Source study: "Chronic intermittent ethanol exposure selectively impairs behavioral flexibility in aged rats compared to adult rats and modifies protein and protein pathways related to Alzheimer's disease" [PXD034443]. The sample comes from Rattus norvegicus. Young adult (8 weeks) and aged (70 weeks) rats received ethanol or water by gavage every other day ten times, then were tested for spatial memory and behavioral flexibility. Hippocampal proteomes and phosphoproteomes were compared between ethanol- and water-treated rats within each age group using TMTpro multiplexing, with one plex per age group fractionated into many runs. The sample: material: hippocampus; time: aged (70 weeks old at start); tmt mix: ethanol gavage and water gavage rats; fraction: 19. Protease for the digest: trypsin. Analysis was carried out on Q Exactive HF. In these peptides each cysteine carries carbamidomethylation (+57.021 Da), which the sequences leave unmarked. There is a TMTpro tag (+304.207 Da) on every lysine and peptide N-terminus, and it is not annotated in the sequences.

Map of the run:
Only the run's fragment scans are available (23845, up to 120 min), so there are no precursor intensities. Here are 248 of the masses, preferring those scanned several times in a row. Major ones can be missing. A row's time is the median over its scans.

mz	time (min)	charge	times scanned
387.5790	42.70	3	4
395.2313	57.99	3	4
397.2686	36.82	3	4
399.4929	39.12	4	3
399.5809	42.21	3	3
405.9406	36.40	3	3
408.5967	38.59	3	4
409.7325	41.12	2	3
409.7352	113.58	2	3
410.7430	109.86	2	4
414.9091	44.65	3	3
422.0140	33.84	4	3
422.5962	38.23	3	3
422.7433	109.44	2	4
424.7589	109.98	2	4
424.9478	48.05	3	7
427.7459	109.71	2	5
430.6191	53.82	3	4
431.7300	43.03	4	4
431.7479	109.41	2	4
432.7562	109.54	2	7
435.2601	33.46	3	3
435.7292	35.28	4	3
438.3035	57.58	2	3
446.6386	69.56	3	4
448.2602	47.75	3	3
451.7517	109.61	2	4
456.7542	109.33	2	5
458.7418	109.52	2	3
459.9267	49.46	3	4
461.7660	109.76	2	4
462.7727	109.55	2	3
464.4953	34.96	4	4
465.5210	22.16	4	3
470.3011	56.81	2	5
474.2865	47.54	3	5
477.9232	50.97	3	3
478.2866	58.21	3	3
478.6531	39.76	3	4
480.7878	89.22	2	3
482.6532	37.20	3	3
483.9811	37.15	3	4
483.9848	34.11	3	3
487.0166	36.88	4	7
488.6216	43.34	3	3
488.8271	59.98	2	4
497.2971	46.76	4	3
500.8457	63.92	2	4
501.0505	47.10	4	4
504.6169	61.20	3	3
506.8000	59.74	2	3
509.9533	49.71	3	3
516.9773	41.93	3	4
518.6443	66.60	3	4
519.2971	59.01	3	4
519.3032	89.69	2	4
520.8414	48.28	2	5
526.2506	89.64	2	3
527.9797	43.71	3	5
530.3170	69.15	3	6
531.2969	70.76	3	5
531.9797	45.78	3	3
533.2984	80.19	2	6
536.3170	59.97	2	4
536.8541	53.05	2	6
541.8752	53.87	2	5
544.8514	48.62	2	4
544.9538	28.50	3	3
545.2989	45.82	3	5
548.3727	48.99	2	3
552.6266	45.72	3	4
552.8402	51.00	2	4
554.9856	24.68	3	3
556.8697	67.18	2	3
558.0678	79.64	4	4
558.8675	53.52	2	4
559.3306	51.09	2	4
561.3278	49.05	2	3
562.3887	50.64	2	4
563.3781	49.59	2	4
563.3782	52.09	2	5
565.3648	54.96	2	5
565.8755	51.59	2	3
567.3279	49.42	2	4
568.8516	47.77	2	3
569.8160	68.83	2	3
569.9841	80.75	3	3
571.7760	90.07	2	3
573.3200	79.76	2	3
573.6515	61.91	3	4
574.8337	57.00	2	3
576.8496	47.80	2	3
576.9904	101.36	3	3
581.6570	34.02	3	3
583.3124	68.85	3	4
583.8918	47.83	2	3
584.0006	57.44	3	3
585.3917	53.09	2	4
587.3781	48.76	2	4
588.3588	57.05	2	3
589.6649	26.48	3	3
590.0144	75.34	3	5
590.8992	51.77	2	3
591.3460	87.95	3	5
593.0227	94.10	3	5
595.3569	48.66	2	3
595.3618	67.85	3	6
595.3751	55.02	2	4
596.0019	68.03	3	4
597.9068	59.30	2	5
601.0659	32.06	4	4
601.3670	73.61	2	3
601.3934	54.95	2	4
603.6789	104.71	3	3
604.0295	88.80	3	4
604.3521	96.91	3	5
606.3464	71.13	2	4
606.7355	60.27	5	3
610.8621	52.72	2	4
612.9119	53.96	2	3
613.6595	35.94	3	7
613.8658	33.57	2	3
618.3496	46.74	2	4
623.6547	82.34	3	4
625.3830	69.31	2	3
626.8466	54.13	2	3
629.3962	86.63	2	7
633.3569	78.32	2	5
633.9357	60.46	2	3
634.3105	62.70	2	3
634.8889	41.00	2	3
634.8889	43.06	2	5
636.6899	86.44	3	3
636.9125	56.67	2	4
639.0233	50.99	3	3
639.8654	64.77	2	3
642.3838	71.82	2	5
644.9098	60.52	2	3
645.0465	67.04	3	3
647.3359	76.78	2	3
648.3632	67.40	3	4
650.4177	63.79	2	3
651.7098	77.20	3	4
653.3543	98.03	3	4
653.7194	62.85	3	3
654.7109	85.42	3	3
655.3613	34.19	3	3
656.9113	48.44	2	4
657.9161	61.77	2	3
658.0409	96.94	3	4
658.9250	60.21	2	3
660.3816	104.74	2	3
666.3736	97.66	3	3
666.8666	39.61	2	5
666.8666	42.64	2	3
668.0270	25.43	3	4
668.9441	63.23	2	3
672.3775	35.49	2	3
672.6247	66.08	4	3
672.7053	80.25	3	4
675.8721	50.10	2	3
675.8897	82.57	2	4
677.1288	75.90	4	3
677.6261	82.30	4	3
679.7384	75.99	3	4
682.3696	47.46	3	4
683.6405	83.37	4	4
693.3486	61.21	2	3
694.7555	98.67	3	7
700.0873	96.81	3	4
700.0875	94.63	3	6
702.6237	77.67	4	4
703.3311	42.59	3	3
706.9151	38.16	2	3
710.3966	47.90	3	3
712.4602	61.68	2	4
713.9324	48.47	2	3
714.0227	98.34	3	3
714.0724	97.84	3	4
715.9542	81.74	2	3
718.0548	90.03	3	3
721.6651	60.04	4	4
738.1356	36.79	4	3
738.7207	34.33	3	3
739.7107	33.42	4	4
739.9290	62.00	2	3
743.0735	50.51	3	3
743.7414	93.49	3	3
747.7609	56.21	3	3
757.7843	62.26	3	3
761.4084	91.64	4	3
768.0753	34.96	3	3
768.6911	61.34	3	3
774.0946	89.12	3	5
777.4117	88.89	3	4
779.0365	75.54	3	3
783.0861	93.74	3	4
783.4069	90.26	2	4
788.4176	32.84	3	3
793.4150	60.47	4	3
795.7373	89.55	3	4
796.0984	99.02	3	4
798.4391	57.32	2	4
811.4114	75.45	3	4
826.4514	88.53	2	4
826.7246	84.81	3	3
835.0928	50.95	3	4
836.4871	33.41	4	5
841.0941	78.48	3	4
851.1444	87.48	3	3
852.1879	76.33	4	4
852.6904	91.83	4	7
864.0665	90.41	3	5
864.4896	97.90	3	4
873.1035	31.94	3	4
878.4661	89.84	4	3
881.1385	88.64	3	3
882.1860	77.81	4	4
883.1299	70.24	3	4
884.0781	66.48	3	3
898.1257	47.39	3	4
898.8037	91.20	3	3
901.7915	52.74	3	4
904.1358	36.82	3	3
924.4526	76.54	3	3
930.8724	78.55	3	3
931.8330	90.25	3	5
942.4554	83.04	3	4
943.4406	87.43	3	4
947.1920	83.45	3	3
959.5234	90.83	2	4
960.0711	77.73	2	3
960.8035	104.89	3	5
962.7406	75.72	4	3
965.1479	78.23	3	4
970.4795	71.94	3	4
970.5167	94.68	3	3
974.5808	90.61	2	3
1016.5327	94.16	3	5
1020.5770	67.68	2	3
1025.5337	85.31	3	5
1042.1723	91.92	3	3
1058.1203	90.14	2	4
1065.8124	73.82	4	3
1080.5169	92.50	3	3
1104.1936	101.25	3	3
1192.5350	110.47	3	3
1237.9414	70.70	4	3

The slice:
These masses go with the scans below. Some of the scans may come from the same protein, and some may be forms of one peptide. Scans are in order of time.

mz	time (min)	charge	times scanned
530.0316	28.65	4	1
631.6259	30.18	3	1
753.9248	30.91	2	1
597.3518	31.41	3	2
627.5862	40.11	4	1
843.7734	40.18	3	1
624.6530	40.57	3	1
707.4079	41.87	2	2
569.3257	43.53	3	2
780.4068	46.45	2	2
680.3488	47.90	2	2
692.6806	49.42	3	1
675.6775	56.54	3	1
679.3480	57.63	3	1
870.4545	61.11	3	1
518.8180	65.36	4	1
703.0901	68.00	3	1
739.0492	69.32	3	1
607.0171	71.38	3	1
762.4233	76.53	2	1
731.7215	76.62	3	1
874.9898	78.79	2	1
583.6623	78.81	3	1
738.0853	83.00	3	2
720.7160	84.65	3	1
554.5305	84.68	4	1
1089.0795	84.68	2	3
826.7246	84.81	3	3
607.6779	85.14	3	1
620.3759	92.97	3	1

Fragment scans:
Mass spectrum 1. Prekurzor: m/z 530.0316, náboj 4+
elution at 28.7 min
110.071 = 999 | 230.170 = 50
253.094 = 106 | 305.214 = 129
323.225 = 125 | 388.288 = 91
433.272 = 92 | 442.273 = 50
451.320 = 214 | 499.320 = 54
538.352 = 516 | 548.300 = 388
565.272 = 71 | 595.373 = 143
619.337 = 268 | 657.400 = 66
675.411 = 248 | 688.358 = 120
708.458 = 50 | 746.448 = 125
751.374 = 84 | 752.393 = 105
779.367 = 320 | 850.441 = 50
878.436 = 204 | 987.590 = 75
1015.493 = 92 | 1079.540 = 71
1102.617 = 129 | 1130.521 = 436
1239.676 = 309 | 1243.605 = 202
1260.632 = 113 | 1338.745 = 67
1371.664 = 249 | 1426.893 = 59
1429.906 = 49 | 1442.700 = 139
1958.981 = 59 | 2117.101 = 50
What each peak is: 451.320 (y1 +K), 538.352 (y2 +S), 675.411 (y3 +H), 746.448 (y4 +A), 987.590 (y6 +LQ), 1102.617 (y7 +D), 1239.676 (y8 +H), 1338.745 (y9 +V), 433.272 (b1 +Q), 548.300 (b2 +D), 619.337 (b3 +A), 779.367 (b4 +C), 878.436 (b5 +V), 1015.493 (b6 +H), 1130.521 (b7 +D), 1243.605 (b8 +L), 1371.664 (b9 +Q), 1442.700 (b10 +A), 657.400 (y3-H2O), 751.374 (a4), 850.441 (a5), 2117.101 (precursor), 253.094 (internal HD), 110.071 (Imm-H), 305.214 (cleaved tag)
Top candidate: QDACVHDLQAHSK
Probability correct: 99%
Protein: TBL1X/Y related 1 (Tbl1x, A0A0G2JY80)

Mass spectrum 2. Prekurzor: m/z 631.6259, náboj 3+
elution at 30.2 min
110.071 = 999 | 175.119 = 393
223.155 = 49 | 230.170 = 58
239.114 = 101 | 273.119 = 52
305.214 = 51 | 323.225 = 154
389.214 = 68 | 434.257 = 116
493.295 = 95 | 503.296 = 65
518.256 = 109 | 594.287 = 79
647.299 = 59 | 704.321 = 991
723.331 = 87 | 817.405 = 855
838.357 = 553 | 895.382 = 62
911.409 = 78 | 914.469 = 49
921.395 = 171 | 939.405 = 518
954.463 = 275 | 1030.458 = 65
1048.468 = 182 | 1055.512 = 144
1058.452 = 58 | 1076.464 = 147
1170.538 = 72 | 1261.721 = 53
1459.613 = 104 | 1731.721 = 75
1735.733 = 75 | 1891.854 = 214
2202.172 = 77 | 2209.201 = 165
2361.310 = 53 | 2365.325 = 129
What each peak is: 175.119 (y1 +R), 389.214 (y3 +VD), 518.256 (y4 +E), 647.299 (y5 +E), 704.321 (y6 +G), 817.405 (y7 +L), 954.463 (y8 +H), 1055.512 (y9 +T), 1170.538 (y10 +D), 1459.613 (y12 +CE), 434.257 (b1 +E), 594.287 (b2 +C), 723.331 (b3 +E), 838.357 (b4 +D), 939.405 (b5 +T), 1076.464 (b6 +H), 273.119 (y2-NH3), 921.395 (b5-H2O), 1058.452 (b6-H2O), 911.409 (a5), 1048.468 (a6), 239.114 (internal TH), 110.071 (Imm-H), 305.214 (cleaved tag)
Top candidate: ECEDTHLGEEVDR
Probability correct: 99%
Protein: Nardilysin (Nrdc, P47245)

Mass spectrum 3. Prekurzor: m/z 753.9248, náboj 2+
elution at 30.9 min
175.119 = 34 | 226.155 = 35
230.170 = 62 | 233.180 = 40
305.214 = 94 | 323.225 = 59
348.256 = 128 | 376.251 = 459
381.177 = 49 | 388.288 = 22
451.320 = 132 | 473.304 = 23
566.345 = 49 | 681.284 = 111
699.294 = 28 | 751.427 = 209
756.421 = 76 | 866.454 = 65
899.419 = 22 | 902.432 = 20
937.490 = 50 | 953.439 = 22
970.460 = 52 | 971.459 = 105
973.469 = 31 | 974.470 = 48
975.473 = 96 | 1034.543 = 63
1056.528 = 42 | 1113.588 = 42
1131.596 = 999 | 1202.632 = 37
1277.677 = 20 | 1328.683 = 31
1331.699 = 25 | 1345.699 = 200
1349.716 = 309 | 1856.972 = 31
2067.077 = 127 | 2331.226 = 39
What each peak is: 451.320 (y1 +K), 566.345 (y2 +D), 751.427 (y4 +GQ), 866.454 (y5 +D), 937.490 (y6 +A), 1034.543 (y7 +P), 1131.596 (y8 +P), 376.251 (b1 +A), 473.304 (b2 +P), 756.421 (b5 +PAD), 1056.528 (b8 +GQD), 1113.588 (y8-H2O), 348.256 (a1), 381.177 (internal PPAD), 305.214 (cleaved tag)
Top candidate: APPADGQDK
Probability correct: 99%
Protein: Translin-associated protein X (Tsnax, Q9JHB5)

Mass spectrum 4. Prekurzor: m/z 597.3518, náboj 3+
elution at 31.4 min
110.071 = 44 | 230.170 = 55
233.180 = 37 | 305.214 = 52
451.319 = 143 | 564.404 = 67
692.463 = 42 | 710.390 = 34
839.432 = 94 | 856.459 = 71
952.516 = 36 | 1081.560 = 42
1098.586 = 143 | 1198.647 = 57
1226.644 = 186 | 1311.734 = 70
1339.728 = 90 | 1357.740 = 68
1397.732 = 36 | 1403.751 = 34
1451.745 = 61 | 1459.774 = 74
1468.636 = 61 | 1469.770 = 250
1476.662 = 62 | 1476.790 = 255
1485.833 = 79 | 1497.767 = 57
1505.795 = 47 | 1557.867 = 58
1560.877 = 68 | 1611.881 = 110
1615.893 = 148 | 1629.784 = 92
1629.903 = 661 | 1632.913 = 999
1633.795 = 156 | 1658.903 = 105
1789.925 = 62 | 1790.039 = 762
What each peak is: 451.319 (y1 +K), 564.404 (y2 +L), 692.463 (y3 +Q), 856.459 (b4), 1098.586 (b6 +LE), 1226.644 (b7 +Q), 1339.728 (b8 +L), 710.390 (b3-NH3), 839.432 (b4-NH3), 952.516 (b5-NH3), 1081.560 (b6-NH3), 1198.647 (a7), 1311.734 (a8), 1790.039 (precursor), 110.071 (Imm-H), 305.214 (cleaved tag)
Top candidate: HREELEQLK
Probability correct: 99%
Protein: ubiquitinyl hydrolase 1 (Otud6b, A0A1W2Q6D9)

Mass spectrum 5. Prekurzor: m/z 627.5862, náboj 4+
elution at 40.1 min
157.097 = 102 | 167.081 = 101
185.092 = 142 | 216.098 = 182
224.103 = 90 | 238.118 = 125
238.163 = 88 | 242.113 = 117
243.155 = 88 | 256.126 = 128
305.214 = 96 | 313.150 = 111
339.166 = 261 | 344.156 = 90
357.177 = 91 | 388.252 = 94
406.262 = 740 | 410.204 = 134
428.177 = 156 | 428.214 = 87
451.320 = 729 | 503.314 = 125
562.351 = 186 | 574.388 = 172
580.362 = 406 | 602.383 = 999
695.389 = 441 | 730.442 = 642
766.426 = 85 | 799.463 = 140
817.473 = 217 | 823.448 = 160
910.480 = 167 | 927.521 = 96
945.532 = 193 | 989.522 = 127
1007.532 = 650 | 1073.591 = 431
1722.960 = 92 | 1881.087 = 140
What each peak is: 451.320 (y1 +K), 580.362 (y2 +E), 695.389 (y3 +D), 766.426 (y4 +A), 823.448 (y5 +G), 910.480 (y6 +S), 1007.532 (y7 +P), 406.262 (b1 +T), 503.314 (b2 +P), 602.383 (b3 +V), 730.442 (b4 +Q), 817.473 (b5 +S), 945.532 (b6 +Q), 1073.591 (b7 +Q), 562.351 (y2-H2O), 989.522 (y7-H2O), 799.463 (b5-H2O), 927.521 (b6-H2O), 574.388 (a3), 157.097 (internal PS-CO), 167.081 (internal PS-H2O), 185.092 (internal PS), 216.098 (internal QS), 224.103 (internal PSG-H2O), 242.113 (internal PSG), 313.150 (internal QPS), 344.156 (internal QSQ), 357.177 (internal PSAT), 428.177 (internal PSGAD), 428.214 (internal PSATA), 305.214 (cleaved tag)
Top candidate: TPVQSQQPSATAPSGADEK
Probability correct: 99%
Protein: 26S proteasome non-ATPase regulatory subunit 2 (Psmd2, Q4FZT9)

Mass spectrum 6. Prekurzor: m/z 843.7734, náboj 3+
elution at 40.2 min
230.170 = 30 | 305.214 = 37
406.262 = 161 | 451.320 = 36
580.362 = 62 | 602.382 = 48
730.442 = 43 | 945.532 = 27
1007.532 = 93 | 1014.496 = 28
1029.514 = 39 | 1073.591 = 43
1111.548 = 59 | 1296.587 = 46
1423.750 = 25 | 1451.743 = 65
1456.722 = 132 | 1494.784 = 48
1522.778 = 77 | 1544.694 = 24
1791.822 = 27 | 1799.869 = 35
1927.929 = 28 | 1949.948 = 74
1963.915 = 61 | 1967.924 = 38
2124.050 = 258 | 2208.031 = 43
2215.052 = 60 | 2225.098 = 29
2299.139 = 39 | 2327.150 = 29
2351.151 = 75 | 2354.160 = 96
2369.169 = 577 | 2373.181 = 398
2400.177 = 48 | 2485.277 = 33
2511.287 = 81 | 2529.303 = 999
What each peak is: -
Top candidate: unidentified

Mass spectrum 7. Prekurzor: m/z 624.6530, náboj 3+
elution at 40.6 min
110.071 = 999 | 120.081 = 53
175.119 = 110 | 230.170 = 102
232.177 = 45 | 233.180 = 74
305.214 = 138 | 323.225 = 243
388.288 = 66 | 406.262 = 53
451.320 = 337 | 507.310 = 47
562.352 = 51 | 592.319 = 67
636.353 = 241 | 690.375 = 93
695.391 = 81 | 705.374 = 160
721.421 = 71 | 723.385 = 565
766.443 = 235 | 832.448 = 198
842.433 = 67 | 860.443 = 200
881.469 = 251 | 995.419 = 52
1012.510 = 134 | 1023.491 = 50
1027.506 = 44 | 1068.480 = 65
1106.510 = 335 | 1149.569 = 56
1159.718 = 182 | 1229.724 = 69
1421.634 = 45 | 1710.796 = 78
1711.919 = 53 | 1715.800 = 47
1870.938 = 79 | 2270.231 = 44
What each peak is: 451.320 (y1 +K), 766.443 (y3 +WE), 881.469 (y4 +D), 1012.510 (y5 +M), 1149.569 (y6 +H), 406.262 (b1 +T), 507.310 (b2 +T), 636.353 (b3 +E), 723.385 (b4 +S), 860.443 (b5 +H), 1106.510 (b7 +MD), 1421.634 (b9 +WE), 562.352 (y2-H2O), 705.374 (b4-H2O), 842.433 (b5-H2O), 695.391 (a4), 832.448 (a5), 110.071 (Imm-H), 305.214 (cleaved tag)
Top candidate: TTESHMDWEK
Probability correct: 99%
Protein: Nucleolar transcription factor 1 (Ubtf, P25977)

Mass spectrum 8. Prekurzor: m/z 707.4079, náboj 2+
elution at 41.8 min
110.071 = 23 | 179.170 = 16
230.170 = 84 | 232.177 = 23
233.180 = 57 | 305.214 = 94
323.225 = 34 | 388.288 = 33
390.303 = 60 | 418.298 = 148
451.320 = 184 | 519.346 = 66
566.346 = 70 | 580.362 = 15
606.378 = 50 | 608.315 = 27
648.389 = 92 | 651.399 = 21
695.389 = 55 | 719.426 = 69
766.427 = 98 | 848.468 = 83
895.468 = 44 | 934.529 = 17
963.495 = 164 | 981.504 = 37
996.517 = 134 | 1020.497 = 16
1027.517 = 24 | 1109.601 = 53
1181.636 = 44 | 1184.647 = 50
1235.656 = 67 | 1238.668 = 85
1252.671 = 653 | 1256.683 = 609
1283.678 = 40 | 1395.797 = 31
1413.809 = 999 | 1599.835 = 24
What each peak is: 451.320 (y1 +K), 566.346 (y2 +D), 695.389 (y3 +E), 766.427 (y4 +A), 895.468 (y5 +E), 996.517 (y6 +T), 418.298 (b1 +L), 519.346 (b2 +T), 648.389 (b3 +E), 719.426 (b4 +A), 848.468 (b5 +E), 963.495 (b6 +D), 390.303 (a1), 1413.809 (precursor), 305.214 (cleaved tag)
Top candidate: LTEAEDK
Probability correct: 99%
Protein: Rab GTPase-binding effector protein 1 (Rabep1, O35550)

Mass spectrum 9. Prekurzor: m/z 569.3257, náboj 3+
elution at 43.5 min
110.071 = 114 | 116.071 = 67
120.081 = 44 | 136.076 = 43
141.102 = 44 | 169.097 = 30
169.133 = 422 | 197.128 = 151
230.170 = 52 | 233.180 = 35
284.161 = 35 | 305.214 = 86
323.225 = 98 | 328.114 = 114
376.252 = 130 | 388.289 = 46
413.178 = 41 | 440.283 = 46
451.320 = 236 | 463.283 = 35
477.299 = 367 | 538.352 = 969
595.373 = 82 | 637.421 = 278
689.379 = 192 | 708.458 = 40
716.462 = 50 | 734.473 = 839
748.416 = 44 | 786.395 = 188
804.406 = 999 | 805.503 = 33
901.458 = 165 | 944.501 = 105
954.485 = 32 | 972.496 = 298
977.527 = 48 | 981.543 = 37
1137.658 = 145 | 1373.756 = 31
What each peak is: 451.320 (y1 +K), 538.352 (y2 +S), 637.421 (y3 +V), 734.473 (y4 +P), 805.503 (y5 +A), 376.252 (b1 +A), 477.299 (b2 +T), 689.379 (b4 +PD), 804.406 (b5 +D), 901.458 (b6 +P), 972.496 (b7 +A), 716.462 (y4-H2O), 786.395 (b5-H2O), 954.485 (b7-H2O), 944.501 (a7), 141.102 (internal PA-CO), 169.097 (internal PA), 169.133 (internal PV-CO), 197.128 (internal PV), 284.161 (internal PVS), 328.114 (internal PDD), 305.214 (cleaved tag)
Top candidate: ATPDDPAPVSK
Probability correct: 99%
Protein: Rho guanine nucleotide exchange factor 17 (Arhgef17, A0A0G2JXT9)

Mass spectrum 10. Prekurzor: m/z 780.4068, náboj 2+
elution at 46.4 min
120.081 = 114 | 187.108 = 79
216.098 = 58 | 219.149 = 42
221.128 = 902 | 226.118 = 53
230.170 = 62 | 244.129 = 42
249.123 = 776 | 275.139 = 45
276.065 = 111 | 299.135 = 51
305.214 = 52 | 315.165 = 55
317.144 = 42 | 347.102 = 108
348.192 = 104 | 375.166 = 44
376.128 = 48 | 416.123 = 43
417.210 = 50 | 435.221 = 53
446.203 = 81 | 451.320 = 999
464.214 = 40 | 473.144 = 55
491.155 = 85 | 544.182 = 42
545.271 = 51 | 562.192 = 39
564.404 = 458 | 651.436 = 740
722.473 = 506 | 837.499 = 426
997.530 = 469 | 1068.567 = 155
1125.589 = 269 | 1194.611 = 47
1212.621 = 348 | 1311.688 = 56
What each peak is: -
Top candidate: none found

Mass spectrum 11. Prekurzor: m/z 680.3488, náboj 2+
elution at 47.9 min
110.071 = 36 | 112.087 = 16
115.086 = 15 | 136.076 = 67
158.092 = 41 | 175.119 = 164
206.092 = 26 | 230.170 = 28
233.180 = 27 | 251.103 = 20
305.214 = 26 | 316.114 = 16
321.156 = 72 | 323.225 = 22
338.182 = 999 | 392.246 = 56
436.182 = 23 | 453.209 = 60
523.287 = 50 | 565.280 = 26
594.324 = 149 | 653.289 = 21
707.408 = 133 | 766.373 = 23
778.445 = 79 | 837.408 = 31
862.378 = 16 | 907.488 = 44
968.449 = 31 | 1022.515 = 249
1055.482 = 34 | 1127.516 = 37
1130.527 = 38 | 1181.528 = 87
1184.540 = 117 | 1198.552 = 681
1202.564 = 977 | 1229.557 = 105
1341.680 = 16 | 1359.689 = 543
What each peak is: 175.119 (y1 +R), 338.182 (y2 +Y), 453.209 (y3 +D), 653.289 (y5 +AE), 766.373 (y6 +L), 837.408 (y7 +A), 968.449 (y8 +M), 392.246 (b1 +S), 523.287 (b2 +M), 594.324 (b3 +A), 707.408 (b4 +L), 778.445 (b5 +A), 907.488 (b6 +E), 1022.515 (b7 +D), 158.092 (y1-NH3), 321.156 (y2-NH3), 436.182 (y3-NH3), 1359.689 (precursor), 316.114 (internal AED), 112.087 (Imm-R-NH3), 136.076 (Imm-Y), 305.214 (cleaved tag)
Top candidate: SMALAEDYR
Probability correct: 99%
Protein: Synapsin-3 (Syn3, O70441)

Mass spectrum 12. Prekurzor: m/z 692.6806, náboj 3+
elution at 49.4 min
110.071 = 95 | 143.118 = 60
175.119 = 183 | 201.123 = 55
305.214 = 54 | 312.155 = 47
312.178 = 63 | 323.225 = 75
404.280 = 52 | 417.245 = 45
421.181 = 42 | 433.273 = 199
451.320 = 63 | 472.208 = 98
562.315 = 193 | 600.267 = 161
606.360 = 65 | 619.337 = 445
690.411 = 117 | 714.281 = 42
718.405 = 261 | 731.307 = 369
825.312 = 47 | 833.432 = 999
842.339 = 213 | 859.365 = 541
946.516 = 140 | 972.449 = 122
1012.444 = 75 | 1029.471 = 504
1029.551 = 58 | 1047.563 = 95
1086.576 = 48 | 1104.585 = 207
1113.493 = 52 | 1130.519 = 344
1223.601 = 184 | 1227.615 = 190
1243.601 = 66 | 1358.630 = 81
What each peak is: 175.119 (y1 +R), 312.178 (y2 +H), 472.208 (y3 +C), 600.267 (y4 +Q), 731.307 (y5 +M), 859.365 (y6 +Q), 972.449 (y7 +I), 1029.471 (y8 +G), 1130.519 (y9 +T), 1243.601 (y10 +L), 1358.630 (y11 +D), 433.273 (b1 +Q), 562.315 (b2 +E), 619.337 (b3 +G), 718.405 (b4 +V), 833.432 (b5 +D), 946.516 (b6 +L), 1047.563 (b7 +T), 1104.585 (b8 +G), 714.281 (y5-NH3), 842.339 (y6-NH3), 1012.444 (y8-NH3), 1113.493 (y9-NH3), 1029.551 (b7-H2O), 1086.576 (b8-H2O), 690.411 (a4), 110.071 (Imm-H), 305.214 (cleaved tag)
Top candidate: QEGVDLTGIQMQCHR
Probability correct: 99%
Protein: SLIT and NTRK-like family, member 3 (Slitrk3, D4A062)

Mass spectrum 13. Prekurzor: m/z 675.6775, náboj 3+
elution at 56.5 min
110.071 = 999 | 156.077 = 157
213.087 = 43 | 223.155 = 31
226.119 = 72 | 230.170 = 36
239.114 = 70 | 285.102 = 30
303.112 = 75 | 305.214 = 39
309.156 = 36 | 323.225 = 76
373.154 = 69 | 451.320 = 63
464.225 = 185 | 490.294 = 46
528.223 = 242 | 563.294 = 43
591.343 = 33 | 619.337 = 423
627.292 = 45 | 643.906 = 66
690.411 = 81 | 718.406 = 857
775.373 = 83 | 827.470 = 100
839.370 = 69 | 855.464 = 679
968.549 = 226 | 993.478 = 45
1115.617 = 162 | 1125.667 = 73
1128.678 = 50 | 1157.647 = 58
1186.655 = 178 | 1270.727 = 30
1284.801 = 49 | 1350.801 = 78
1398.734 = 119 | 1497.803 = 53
What each peak is: 156.077 (y1 +H), 303.112 (y2 +M(ox)), 528.223 (y4 +PQ), 627.292 (y5 +V), 839.370 (y7 +PD), 490.294 (b3 +GGA), 619.337 (b4 +E), 718.406 (b5 +V), 855.464 (b6 +H), 968.549 (b7 +I), 1115.617 (b8 +F), 1186.655 (b9 +A), 1398.734 (b11 +PD), 1497.803 (b12 +V), 239.114 (y2-CH4SO), 285.102 (y2-H2O), 464.225 (y4-CH4SO), 563.294 (y5-CH4SO), 775.373 (y7-CH4SO), 993.478 (y9-CH4SO), 591.343 (a4), 690.411 (a5), 827.470 (a6), 213.087 (internal PD), 226.119 (internal PQ), 373.154 (internal PQM(ox)), 110.071 (Imm-H), 305.214 (cleaved tag)
Top candidate: GGAEVHIFAPDVPQM(ox)H
Probability correct: 99%
Protein: ES1 protein homolog, mitochondrial (P56571)

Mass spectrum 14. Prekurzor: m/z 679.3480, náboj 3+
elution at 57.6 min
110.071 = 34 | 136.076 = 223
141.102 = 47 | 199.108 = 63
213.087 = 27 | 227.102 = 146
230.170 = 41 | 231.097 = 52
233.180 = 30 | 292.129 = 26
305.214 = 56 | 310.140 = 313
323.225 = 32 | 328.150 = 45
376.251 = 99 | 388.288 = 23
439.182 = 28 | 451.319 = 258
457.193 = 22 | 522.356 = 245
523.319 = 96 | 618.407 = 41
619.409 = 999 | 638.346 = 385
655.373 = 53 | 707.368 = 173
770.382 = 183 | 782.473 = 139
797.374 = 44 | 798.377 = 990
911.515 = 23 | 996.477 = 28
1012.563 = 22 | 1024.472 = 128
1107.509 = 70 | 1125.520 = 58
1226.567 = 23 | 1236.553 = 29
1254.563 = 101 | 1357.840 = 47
What each peak is: 451.319 (y1 +K), 522.356 (y2 +A), 619.409 (y3 +P), 782.473 (y4 +Y), 911.515 (y5 +E), 1012.563 (y6 +T), 376.251 (b1 +A), 523.319 (b2 +F), 638.346 (b3 +D), 798.377 (b4 +C), 1024.472 (b6 +PE), 1125.520 (b7 +T), 1254.563 (b8 +E), 1107.509 (b7-H2O), 1236.553 (b8-H2O), 770.382 (a4), 996.477 (a6), 1226.567 (a8), 199.108 (internal PE-CO), 213.087 (internal ET-H2O), 227.102 (internal PE), 231.097 (internal ET), 310.140 (internal PET-H2O), 328.150 (internal PET), 457.193 (internal PETE), 136.076 (Imm-Y), 305.214 (cleaved tag)
Top candidate: AFDCPETEYPAK
Probability correct: 99%
Protein: Nardilysin (Nrdc, P47245)

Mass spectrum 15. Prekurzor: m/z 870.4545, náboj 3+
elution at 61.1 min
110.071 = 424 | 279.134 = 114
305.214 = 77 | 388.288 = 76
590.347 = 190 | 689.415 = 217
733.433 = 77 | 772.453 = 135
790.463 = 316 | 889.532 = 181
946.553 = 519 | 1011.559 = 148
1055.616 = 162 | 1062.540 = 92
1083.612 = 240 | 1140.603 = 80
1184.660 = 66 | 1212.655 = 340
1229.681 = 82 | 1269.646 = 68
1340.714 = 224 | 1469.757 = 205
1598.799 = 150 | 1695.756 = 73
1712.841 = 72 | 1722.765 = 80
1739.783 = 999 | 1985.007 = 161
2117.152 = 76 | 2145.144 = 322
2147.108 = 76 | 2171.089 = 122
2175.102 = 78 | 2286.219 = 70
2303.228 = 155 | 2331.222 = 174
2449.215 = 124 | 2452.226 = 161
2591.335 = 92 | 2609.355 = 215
What each peak is: 279.134 (y2 +PY), 1011.559 (y6), 1140.603 (y7 +E), 1269.646 (y8 +E), 590.347 (b3 +GVE), 689.415 (b4 +V), 790.463 (b5 +T), 889.532 (b6 +V), 946.553 (b7 +G), 1083.612 (b8 +H), 1212.655 (b9 +E), 1340.714 (b10 +Q), 1469.757 (b11 +E), 1598.799 (b12 +E), 1712.841 (b14 +GG), 2145.144 (b15 +K), 2331.222 (b16 +W), 772.453 (b5-H2O), 1055.616 (a8), 1184.660 (a9), 2117.152 (a15), 2303.228 (a16), 2609.355 (precursor), 733.433 (internal GGKW), 110.071 (Imm-H), 305.214 (cleaved tag)
Top candidate: GVEVTVGHEQEEGGKWPY
Probability correct: 99%
Protein: ES1 protein homolog, mitochondrial (P56571)

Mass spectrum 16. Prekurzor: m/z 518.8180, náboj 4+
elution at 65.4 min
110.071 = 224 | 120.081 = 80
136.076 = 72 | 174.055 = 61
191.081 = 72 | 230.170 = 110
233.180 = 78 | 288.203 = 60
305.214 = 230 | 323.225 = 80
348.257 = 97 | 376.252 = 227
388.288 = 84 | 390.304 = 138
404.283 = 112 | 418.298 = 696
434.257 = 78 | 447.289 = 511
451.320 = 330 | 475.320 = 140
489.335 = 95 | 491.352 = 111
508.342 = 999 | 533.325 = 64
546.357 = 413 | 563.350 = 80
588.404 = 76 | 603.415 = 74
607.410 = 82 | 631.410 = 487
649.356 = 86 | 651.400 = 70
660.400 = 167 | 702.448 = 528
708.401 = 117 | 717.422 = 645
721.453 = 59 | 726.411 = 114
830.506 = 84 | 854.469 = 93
What each peak is: 451.320 (y1 +K), 651.400 (y3 +AE), 376.252 (b1 +A), 489.335 (b2 +L), 588.404 (b3 +V), 348.257 (a1), 110.071 (Imm-H), 120.081 (Imm-F), 305.214 (cleaved tag)
Top candidate: ALVITHFVHVAEK
Probability correct: 35%
Protein: RAS guanyl-releasing protein 2 (Rasgrp2, P0C643), if the peptide is right

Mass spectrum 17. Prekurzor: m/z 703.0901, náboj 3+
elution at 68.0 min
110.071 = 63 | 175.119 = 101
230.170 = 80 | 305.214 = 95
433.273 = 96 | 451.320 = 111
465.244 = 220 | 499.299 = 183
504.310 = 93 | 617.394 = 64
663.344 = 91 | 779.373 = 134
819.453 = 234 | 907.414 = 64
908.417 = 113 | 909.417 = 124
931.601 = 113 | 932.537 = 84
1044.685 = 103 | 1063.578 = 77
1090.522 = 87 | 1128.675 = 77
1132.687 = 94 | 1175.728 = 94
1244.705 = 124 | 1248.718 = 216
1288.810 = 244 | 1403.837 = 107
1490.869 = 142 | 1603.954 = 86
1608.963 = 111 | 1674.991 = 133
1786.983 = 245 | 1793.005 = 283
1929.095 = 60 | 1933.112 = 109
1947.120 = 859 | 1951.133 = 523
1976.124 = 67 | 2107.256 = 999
What each peak is: 175.119 (y1 +R), 499.299 (y4 +PVQ), 931.601 (y5 +K), 1044.685 (y6 +I), 1175.728 (y7 +M), 1288.810 (y8 +L), 1403.837 (y9 +D), 1490.869 (y10 +S), 1603.954 (y11 +L), 1674.991 (y12 +A), 433.273 (b1 +Q), 504.310 (b2 +A), 617.394 (b3 +L), 819.453 (b5 +SD), 932.537 (b6 +L), 1063.578 (b7 +M), 1608.963 (b9 +IK), 2107.256 (precursor), 305.214 (cleaved tag)
Top candidate: QALSDLMIKPVQR
Probability correct: 99%
Protein: Rho guanine nucleotide exchange factor 17 (Arhgef17, A0A0G2JXT9)

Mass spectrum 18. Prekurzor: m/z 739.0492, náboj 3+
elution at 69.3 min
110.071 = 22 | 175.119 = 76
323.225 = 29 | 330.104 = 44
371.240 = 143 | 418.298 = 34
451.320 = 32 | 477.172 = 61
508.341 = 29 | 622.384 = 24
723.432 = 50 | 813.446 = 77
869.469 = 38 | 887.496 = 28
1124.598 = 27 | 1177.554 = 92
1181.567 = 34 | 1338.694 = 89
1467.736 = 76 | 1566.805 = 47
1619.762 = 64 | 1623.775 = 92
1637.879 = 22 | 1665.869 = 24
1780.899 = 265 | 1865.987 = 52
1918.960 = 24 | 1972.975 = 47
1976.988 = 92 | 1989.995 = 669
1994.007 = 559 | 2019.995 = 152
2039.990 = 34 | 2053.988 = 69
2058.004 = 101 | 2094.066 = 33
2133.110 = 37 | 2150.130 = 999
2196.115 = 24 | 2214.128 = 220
What each peak is: 175.119 (y1 +R), 418.298 (b1 +L), 1338.694 (b9), 1467.736 (b10 +E), 1566.805 (b11 +V), 1665.869 (b12 +V), 1780.899 (b13 +D), 371.240 (y3-CH4SO), 813.446 (y7-CH4SO), 1637.879 (a12)
Top candidate: LQQTQAQVDEVVDIM(ox)R with a sodium ion in place of a proton (+21.982 Da); the site is not settled
Probability correct: 40%
Protein: Vesicle-associated membrane protein 2 (Vamp2, P63045), if the peptide is right

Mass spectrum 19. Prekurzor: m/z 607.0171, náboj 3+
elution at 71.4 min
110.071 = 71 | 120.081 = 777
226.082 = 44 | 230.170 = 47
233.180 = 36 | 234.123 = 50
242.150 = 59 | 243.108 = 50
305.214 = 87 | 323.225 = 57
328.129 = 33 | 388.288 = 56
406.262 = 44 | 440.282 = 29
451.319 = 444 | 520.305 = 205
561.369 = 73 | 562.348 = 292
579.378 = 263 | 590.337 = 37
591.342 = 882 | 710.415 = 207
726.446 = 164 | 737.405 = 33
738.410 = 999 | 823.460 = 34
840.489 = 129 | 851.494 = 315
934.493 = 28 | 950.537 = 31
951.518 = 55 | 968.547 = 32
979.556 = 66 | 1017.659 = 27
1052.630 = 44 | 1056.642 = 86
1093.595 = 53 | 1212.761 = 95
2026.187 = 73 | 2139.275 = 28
What each peak is: 451.319 (y1 +K), 579.378 (y2 +Q), 726.446 (y3 +F), 840.489 (y4 +N), 968.547 (y5 +Q), 406.262 (b1 +T), 520.305 (b2 +N), 591.342 (b3 +A), 738.410 (b4 +F), 851.494 (b5 +L), 979.556 (b6 +Q), 1093.595 (b7 +N), 561.369 (y2-H2O), 562.348 (y2-NH3), 823.460 (y4-NH3), 951.518 (y5-NH3), 710.415 (a4), 242.150 (internal LQ), 243.108 (internal QN), 120.081 (Imm-F), 305.214 (cleaved tag)
Top candidate: TNAFLQNFQK
Probability correct: 99%
Protein: Nipsnap homolog 3A (C. elegans) (Nipsnap3b, A0A8I6G695)

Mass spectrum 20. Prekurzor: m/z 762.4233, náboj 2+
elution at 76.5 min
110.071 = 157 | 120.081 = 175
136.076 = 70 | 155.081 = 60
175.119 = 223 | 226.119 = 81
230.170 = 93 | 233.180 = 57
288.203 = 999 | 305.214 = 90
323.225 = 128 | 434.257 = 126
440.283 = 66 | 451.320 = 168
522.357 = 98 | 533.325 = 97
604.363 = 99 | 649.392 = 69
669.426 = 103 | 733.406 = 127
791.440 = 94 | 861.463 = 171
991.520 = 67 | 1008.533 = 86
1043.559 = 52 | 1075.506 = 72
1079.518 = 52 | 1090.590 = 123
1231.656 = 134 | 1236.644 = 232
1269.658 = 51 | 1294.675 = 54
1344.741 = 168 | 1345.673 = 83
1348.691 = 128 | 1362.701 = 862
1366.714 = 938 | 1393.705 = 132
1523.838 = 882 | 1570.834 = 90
What each peak is: 175.119 (y1 +R), 288.203 (y2 +I), 791.440 (y6), 991.520 (y8 +AE), 1090.590 (y9 +V), 434.257 (b1 +E), 533.325 (b2 +V), 604.363 (b3 +A), 733.406 (b4 +E), 861.463 (b5 +Q), 1008.533 (b6 +F), 1236.644 (b8 +LN(deam)), 1523.838 (precursor), 120.081 (Imm-F), 305.214 (cleaved tag)
Top candidate: EVAEQFLN(deam)IR
Probability correct: 99%
Protein: Cytochrome b-c1 complex subunit 2, mitochondrial (Uqcrc2, P32551)

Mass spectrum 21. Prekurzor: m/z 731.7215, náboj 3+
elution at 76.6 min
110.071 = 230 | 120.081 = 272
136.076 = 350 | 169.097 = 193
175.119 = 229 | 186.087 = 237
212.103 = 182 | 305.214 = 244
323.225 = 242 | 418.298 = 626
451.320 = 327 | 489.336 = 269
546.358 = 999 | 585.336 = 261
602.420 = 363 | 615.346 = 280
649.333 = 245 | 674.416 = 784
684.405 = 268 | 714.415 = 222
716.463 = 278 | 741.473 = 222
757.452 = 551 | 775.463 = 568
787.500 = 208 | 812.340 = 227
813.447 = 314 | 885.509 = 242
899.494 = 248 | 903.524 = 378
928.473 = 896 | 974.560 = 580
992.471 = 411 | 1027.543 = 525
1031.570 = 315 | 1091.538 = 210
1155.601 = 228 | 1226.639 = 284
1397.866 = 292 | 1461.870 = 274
What each peak is: 175.119 (y1 +R), 649.333 (y5), 992.471 (y8 +DEV), 1091.538 (y9 +V), 418.298 (b1 +L), 546.358 (b2 +Q), 674.416 (b3 +Q), 775.463 (b4 +T), 903.524 (b5 +Q), 974.560 (b6 +A), 585.336 (y5-CH4SO), 684.405 (y6-CH4SO), 813.447 (y7-CH4SO), 928.473 (y8-CH4SO), 1027.543 (y9-CH4SO), 1155.601 (y10-CH4SO), 1226.639 (y11-CH4SO), 757.452 (b4-H2O), 885.509 (b5-H2O), 305.214 (cleaved tag)
Top candidate: LQQTQAQVDEVVDIM(ox)R
Probability correct: 99%
Protein: Vesicle-associated membrane protein 2 (Vamp2, P63045)

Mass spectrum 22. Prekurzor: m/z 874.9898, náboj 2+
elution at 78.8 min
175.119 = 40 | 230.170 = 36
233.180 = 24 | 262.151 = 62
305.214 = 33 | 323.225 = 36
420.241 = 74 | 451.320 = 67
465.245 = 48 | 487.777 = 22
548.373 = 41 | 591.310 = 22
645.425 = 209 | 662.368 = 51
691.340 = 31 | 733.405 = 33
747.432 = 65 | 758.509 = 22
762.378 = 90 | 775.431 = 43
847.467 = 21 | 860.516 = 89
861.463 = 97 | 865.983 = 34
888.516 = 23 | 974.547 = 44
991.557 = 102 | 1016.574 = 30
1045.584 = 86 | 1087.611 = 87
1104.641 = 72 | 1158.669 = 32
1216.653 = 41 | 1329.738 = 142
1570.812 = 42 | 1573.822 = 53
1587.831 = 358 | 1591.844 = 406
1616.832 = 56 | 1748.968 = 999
What each peak is: 175.119 (y1 +R), 262.151 (y2 +S), 591.310 (y5 +VTE), 775.431 (y7 +AI), 888.516 (y8 +I), 1016.574 (y9 +Q), 1087.611 (y10 +A), 1216.653 (y11 +E), 1329.738 (y12 +L), 420.241 (b1 +D), 662.368 (b3 +LE), 733.405 (b4 +A), 861.463 (b5 +Q), 974.547 (b6 +I), 1045.584 (b7 +A), 1158.669 (b8 +I), 865.983 (precursor-H2O++), 1748.968 (precursor), 305.214 (cleaved tag)
Top candidate: DLEAQIAIVTESR
Probability correct: 99%
Protein: CDP-diacylglycerol--glycerol-3-phosphate 3-phosphatidyltransferase (Pgs1, A6HL41)

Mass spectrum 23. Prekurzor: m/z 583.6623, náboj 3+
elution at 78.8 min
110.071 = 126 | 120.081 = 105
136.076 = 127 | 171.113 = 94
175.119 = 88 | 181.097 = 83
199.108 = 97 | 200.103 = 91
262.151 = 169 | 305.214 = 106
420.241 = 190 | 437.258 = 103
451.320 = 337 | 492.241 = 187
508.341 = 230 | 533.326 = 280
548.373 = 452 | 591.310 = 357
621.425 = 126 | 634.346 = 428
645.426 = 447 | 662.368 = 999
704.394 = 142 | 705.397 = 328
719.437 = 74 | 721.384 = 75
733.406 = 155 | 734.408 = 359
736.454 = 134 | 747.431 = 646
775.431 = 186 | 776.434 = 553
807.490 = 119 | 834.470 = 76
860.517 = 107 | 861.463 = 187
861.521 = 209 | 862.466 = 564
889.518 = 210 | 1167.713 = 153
Same neutral mass as scan 22, at another charge and at about the same time. The peaks in common include that scan's b1, b3, b4, b5, y1, y2, y5 and y7.
What each peak is: 175.119 (y1 +R), 262.151 (y2 +S), 492.241 (y4 +TE), 591.310 (y5 +V), 704.394 (y6 +I), 775.431 (y7 +A), 420.241 (b1 +D), 533.326 (b2 +L), 662.368 (b3 +E), 733.406 (b4 +A), 861.463 (b5 +Q), 305.214 (cleaved tag)
Top candidate: DLEAQIAIVTESR
Probability correct: 99%
Protein: CDP-diacylglycerol--glycerol-3-phosphate 3-phosphatidyltransferase (Pgs1, A6HL41)
Another precursor seems to contribute: SANGLLMLPPK [z=3] - 451.320 (y1), 548.373 (y2), 634.346 (b4), 645.426 (y3), 747.431 (b5), 860.517 (b6)

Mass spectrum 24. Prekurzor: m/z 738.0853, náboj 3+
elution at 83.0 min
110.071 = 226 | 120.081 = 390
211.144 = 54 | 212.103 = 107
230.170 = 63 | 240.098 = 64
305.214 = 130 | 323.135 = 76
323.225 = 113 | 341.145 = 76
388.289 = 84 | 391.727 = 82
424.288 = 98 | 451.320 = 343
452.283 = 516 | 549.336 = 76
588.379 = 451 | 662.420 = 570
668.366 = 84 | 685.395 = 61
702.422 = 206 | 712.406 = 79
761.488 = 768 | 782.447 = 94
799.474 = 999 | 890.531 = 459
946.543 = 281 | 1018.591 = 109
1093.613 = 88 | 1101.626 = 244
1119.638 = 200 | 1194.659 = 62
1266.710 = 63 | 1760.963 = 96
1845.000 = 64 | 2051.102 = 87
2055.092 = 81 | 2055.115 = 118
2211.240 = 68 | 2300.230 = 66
What each peak is: 451.320 (y1 +K), 588.379 (y2 +H), 702.422 (y3 +N), 799.474 (y4 +P), 946.543 (y5 +F), 1093.613 (y6 +F), 1194.659 (y7 +T), 1760.963 (y12), 452.283 (b1 +F), 549.336 (b2 +P), 662.420 (b3 +L), 761.488 (b4 +V), 890.531 (b5 +E), 1018.591 (b6 +Q), 1119.638 (b7 +T), 1266.710 (b8 +F), 685.395 (y3-NH3), 782.447 (y4-NH3), 391.727 (y4-NH3++), 1101.626 (b7-H2O), 424.288 (a1), 211.144 (internal PL), 212.103 (internal PN), 668.366 (internal PLVEQT), 110.071 (Imm-H), 120.081 (Imm-F), 305.214 (cleaved tag)
Top candidate: FPLVEQTFFPNHK
Probability correct: 99%
Protein: Synapsin-3 (Syn3, O70441)

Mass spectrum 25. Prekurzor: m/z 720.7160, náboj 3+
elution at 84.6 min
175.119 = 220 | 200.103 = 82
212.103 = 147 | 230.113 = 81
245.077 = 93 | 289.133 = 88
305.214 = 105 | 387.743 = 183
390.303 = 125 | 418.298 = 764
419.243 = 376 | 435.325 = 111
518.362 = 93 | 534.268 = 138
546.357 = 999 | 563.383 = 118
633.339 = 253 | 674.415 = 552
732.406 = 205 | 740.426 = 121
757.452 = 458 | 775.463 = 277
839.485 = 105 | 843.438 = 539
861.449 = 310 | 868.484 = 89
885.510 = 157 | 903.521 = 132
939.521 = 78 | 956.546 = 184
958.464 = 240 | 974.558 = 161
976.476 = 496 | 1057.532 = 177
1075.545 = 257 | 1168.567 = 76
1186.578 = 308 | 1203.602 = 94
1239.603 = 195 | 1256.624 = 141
Relative to scan 21, this peptide measures about 33.02 Da lighter. Shared peaks include scan 21's b1, b2, b3, b4, b5, b6 and y1.
What each peak is: 175.119 (y1 +R), 419.243 (y3 +IM), 534.268 (y4 +D), 633.339 (y5 +V), 732.406 (y6 +V), 861.449 (y7 +E), 976.476 (y8 +D), 1075.545 (y9 +V), 1186.578 (y10 +Q(-nh3)), 418.298 (b1 +L), 546.357 (b2 +Q), 674.415 (b3 +Q), 775.463 (b4 +T), 903.521 (b5 +Q), 974.558 (b6 +A), 289.133 (y2-NH3), 843.438 (y7-H2O), 958.464 (y8-H2O), 1057.532 (y9-H2O), 1168.567 (y10-H2O), 1239.603 (y11-H2O), 757.452 (b4-H2O), 885.510 (b5-H2O), 956.546 (b6-H2O), 390.303 (a1), 518.362 (a2), 200.103 (internal QA), 212.103 (internal QT-H2O), 230.113 (internal QT), 245.077 (internal DE), 305.214 (cleaved tag)
Top candidate: LQQTQAQ(-nh3)VDEVVDIMR
Probability correct: 75%
Protein: Vesicle-associated membrane protein 2 (Vamp2, P63045), if the peptide is right

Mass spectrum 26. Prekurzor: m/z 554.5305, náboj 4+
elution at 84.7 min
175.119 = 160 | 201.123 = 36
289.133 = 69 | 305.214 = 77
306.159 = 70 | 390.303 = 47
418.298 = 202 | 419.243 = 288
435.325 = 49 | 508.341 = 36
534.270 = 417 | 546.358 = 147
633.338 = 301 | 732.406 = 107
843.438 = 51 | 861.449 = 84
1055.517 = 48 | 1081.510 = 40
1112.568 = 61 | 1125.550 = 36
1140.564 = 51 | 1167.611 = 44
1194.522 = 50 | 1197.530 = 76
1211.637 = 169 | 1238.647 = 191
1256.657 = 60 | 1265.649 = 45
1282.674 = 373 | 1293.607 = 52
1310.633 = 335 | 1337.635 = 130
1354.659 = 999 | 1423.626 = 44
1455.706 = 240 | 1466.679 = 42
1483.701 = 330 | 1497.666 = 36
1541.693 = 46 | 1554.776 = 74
Relative to scan 21, this peptide measures about 21.95 Da heavier. Shared peaks include scan 21's b1, b2 and y1.
What each peak is: 175.119 (y1 +R), 306.159 (y2 +M), 419.243 (y3 +I), 534.270 (y4 +D), 633.338 (y5 +V), 732.406 (y6 +V), 861.449 (y7 +E), 1541.693 (y13), 418.298 (b1 +L), 546.358 (b2 +Q), 1354.659 (b9), 1483.701 (b10 +E), 289.133 (y2-NH3), 843.438 (y7-H2O), 1423.626 (y12-NH3), 1337.635 (b9-NH3), 1466.679 (b10-NH3), 390.303 (a1), 1455.706 (a10), 305.214 (cleaved tag)
Top candidate: LQQTQAQVDEVVDIMR and a calcium ion in place of two protons (+37.947 Da), position not fixed by the fragments
Probability correct: 90%
Protein: Vesicle-associated membrane protein 2 (Vamp2, P63045)

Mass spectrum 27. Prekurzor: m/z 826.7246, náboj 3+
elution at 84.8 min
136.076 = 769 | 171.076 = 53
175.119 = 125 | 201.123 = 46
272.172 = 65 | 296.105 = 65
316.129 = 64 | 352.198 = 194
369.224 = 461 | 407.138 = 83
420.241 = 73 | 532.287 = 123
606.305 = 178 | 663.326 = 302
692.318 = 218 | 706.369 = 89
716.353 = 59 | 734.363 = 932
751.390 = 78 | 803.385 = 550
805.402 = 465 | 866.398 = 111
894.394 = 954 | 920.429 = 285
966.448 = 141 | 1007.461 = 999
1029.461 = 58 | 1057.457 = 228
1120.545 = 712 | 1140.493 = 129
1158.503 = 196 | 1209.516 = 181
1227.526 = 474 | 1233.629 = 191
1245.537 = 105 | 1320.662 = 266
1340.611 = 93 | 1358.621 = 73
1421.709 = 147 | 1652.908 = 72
What each peak is: 175.119 (y1 +R), 272.172 (y2 +P), 369.224 (y3 +P), 532.287 (y4 +Y), 692.318 (y5 +C), 805.402 (y6 +I), 920.429 (y7 +D), 1007.461 (y8 +S), 1120.545 (y9 +I), 1233.629 (y10 +L), 1320.662 (y11 +S), 1421.709 (y12 +T), 420.241 (b1 +D), 606.305 (b3 +GE), 663.326 (b4 +G), 734.363 (b5 +A), 894.394 (b6 +C), 1057.457 (b7 +Y), 1158.503 (b8 +T), 1245.537 (b9 +S), 1358.621 (b10 +L), 352.198 (y3-NH3), 716.353 (b5-H2O), 1140.493 (b8-H2O), 1227.526 (b9-H2O), 1340.611 (b10-H2O), 706.369 (a5), 866.398 (a6), 1029.461 (a7), 201.123 (internal SL), 136.076 (Imm-Y)
Top candidate: DGEGACYTSLISDICYPPR
Probability correct: 99%
Protein: Reticulon-1 (Rtn1, Q64548)

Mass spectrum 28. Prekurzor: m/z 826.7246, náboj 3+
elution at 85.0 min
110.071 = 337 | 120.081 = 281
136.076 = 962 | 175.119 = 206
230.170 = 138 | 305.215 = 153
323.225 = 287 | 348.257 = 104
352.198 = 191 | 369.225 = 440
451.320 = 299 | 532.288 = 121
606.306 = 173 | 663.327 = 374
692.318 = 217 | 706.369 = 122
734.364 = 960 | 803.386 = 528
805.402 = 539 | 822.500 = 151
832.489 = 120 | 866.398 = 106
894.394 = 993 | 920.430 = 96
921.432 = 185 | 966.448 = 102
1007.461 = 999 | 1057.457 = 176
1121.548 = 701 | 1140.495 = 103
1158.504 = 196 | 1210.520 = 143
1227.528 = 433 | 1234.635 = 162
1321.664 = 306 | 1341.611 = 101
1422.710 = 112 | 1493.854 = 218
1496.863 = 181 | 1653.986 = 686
The same precursor as scan 27 and at about the same time. Shared peaks include that scan's b8, y1, y3, y4, y5, y6, y7 and y8.
What each peak is: 175.119 (y1 +R), 369.225 (y3 +PP), 532.288 (y4 +Y), 692.318 (y5 +C), 805.402 (y6 +I), 920.430 (y7 +D), 1007.461 (y8 +S), 606.306 (b3 +DGE), 663.327 (b4 +G), 734.364 (b5 +A), 894.394 (b6 +C), 1057.457 (b7 +Y), 1158.504 (b8 +T), 352.198 (y3-NH3), 1140.495 (b8-H2O), 1227.528 (b9-H2O), 706.369 (a5), 866.398 (a6), 136.076 (Imm-Y), 305.215 (cleaved tag)
Top candidate: DGEGACYTSLISDICYPPR
Probability correct: 99%
Protein: Reticulon-1 (Rtn1, Q64548)

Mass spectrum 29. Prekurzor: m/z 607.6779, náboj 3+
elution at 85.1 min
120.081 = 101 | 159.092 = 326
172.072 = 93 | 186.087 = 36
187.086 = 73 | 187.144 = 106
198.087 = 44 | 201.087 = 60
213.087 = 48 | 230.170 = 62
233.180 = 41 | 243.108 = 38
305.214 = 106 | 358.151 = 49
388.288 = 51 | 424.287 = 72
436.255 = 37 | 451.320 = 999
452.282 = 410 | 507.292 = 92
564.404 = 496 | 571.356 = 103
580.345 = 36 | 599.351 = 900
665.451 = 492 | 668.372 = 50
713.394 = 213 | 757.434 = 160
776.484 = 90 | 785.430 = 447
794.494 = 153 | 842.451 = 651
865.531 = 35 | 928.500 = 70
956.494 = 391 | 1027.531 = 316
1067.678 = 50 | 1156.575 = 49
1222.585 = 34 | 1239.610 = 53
What each peak is: 451.320 (y1 +K), 564.404 (y2 +L), 665.451 (y3 +T), 794.494 (y4 +E), 865.531 (y5 +A), 452.282 (b1 +F), 599.351 (b2 +F), 785.430 (b3 +W), 842.451 (b4 +G), 956.494 (b5 +N), 1027.531 (b6 +A), 1156.575 (b7 +E), 776.484 (y4-H2O), 1239.610 (b8-H2O), 424.287 (a1), 571.356 (a2), 757.434 (a3), 928.500 (a5), 172.072 (internal GN), 186.087 (internal NA), 201.087 (internal AE), 243.108 (internal GNA), 358.151 (internal WGN), 120.081 (Imm-F), 159.092 (Imm-W), 305.214 (cleaved tag)
Top candidate: FFWGNAETLK
Probability correct: 99%
Protein: Nardilysin (Nrdc, P47245)

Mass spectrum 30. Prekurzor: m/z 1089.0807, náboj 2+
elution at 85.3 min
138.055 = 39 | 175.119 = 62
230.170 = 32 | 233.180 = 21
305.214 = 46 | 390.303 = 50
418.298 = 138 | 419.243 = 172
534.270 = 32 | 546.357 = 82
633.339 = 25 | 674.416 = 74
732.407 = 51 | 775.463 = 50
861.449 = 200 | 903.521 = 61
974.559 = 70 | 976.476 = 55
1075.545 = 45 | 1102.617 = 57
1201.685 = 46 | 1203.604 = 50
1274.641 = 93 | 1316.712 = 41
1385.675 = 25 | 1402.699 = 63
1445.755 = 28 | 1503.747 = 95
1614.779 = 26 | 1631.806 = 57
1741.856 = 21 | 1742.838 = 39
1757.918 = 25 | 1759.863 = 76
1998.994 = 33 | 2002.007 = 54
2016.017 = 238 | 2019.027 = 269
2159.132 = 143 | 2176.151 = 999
Against scan 21, this peptide measures about 16.00 Da lighter. Shared peaks include scan 21's b1, b2, b3, b4, b5, b6 and y1. Shifted by that mass: that scan's y5 to 633.339, y8 to 976.476, y9 to 1075.545.
What each peak is: 175.119 (y1 +R), 419.243 (y3 +IM), 534.270 (y4 +D), 633.339 (y5 +V), 732.407 (y6 +V), 861.449 (y7 +E), 976.476 (y8 +D), 1075.545 (y9 +V), 1203.604 (y10 +Q), 1274.641 (y11 +A), 1402.699 (y12 +Q), 1503.747 (y13 +T), 1631.806 (y14 +Q), 1759.863 (y15 +Q), 418.298 (b1 +L), 546.357 (b2 +Q), 674.416 (b3 +Q), 775.463 (b4 +T), 903.521 (b5 +Q), 974.559 (b6 +A), 1102.617 (b7 +Q), 1201.685 (b8 +V), 1316.712 (b9 +D), 1445.755 (b10 +E), 1385.675 (y12-NH3), 1614.779 (y14-NH3), 1741.856 (y15-H2O), 1742.838 (y15-NH3), 390.303 (a1), 305.214 (cleaved tag)
Top candidate: LQQTQAQVDEVVDIMR
Probability correct: 99%
Protein: Vesicle-associated membrane protein 2 (Vamp2, P63045)

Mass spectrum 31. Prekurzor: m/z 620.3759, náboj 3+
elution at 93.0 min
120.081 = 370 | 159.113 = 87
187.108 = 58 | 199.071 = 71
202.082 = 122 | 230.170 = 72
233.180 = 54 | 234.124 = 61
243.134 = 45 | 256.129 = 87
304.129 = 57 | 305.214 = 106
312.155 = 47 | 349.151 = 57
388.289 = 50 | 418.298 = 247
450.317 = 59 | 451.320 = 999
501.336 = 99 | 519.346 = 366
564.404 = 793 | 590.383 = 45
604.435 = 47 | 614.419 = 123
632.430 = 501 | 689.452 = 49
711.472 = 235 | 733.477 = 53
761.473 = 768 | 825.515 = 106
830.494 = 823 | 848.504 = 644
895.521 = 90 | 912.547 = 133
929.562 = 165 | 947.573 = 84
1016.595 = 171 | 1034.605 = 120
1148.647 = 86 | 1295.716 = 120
What each peak is: 451.320 (y1 +K), 564.404 (y2 +L), 711.472 (y3 +F), 825.515 (y4 +N), 912.547 (y5 +S), 418.298 (b1 +I), 519.346 (b2 +T), 632.430 (b3 +L), 761.473 (b4 +E), 848.504 (b5 +S), 947.573 (b6 +V), 1034.605 (b7 +S), 1148.647 (b8 +N), 1295.716 (b9 +F), 895.521 (y5-NH3), 501.336 (b2-H2O), 614.419 (b3-H2O), 830.494 (b5-H2O), 929.562 (b6-H2O), 1016.595 (b7-H2O), 604.435 (a3), 733.477 (a4), 159.113 (internal SV-CO), 187.108 (internal SV), 202.082 (internal SN), 243.134 (internal LE), 349.151 (internal SNF), 120.081 (Imm-F), 305.214 (cleaved tag)
Top candidate: ITLESVSNFLK
Probability correct: 99%
Protein: Calcium-activated potassium channel subunit alpha-1 (Kcnma1, Q62976)

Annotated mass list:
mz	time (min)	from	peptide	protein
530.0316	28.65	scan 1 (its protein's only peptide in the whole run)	QDACVHDLQAHSK	Tbl1x (rests on one peptide)
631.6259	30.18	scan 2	ECEDTHLGEEVDR	Nrdc
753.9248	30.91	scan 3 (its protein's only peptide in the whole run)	APPADGQDK	Tsnax (rests on one peptide)
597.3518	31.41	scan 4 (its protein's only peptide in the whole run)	HREELEQLK	Otud6b (rests on one peptide)
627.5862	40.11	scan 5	TPVQSQQPSATAPSGADEK	Psmd2
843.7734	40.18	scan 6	unknown	-
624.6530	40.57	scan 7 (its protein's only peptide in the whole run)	TTESHMDWEK	Ubtf (rests on one peptide)
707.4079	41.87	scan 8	LTEAEDK	Rabep1
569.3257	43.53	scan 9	ATPDDPAPVSK	Arhgef17
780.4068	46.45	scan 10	unknown	-
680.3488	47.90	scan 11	SMALAEDYR	Syn3
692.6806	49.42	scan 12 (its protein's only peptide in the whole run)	QEGVDLTGIQMQCHR	Slitrk3 (rests on one peptide)
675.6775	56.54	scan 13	GGAEVHIFAPDVPQM(ox)H	ES1 protein homolog, mitochondrial (P56571)
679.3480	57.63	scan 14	AFDCPETEYPAK	Nrdc
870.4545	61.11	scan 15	GVEVTVGHEQEEGGKWPY	ES1 protein homolog, mitochondrial (P56571)
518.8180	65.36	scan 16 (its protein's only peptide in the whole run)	ALVITHFVHVAEK (only a guess)	Rasgrp2, if the peptide is right (rests on one peptide)
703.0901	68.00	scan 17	QALSDLMIKPVQR	Arhgef17
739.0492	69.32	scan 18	LQQTQAQVDEVVDIM(ox)R + a sodium ion in place of a proton (+21.982 Da) (site open) (only a guess)	Vamp2, if the peptide is right
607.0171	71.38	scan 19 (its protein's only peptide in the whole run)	TNAFLQNFQK	Nipsnap3b (rests on one peptide)
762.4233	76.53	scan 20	EVAEQFLN(deam)IR	Uqcrc2
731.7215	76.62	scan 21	LQQTQAQVDEVVDIM(ox)R	Vamp2
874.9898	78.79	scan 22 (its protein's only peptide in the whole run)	DLEAQIAIVTESR	Pgs1 (rests on one peptide)
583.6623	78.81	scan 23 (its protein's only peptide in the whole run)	DLEAQIAIVTESR	Pgs1 (rests on one peptide)
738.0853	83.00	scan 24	FPLVEQTFFPNHK	Syn3
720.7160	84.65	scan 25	LQQTQAQ(-nh3)VDEVVDIMR (uncertain)	Vamp2, if the peptide is right
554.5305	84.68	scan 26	LQQTQAQVDEVVDIMR with a calcium ion in place of two protons (+37.947 Da) (unlocalised)	Vamp2
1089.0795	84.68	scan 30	LQQTQAQVDEVVDIMR	Vamp2
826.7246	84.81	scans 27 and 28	DGEGACYTSLISDICYPPR	Rtn1
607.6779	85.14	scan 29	FFWGNAETLK	Nrdc
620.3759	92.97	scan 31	ITLESVSNFLK	Kcnma1

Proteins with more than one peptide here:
- Scans 2, 14 and 29: 3 peptides of Nardilysin (Nrdc, P47245). These scans cover residues 354-363, 682-693 and 1037-1049 of its 1161 residues.
- Scans 9 and 17: 2 peptides of Rho guanine nucleotide exchange factor 17 (Arhgef17, A0A0G2JXT9). These scans cover residues 1041-1051 and 1194-1206 of its 2057 residues.
- Scans 11 and 24: 2 peptides of Synapsin-3 (Syn3, O70441). These scans cover residues 169-177 and 222-234 of its 579 residues.
- Scans 13 and 15: 2 peptides of ES1 protein homolog, mitochondrial (P56571). These scans cover residues 71-86 and 187-204 of its 266 residues.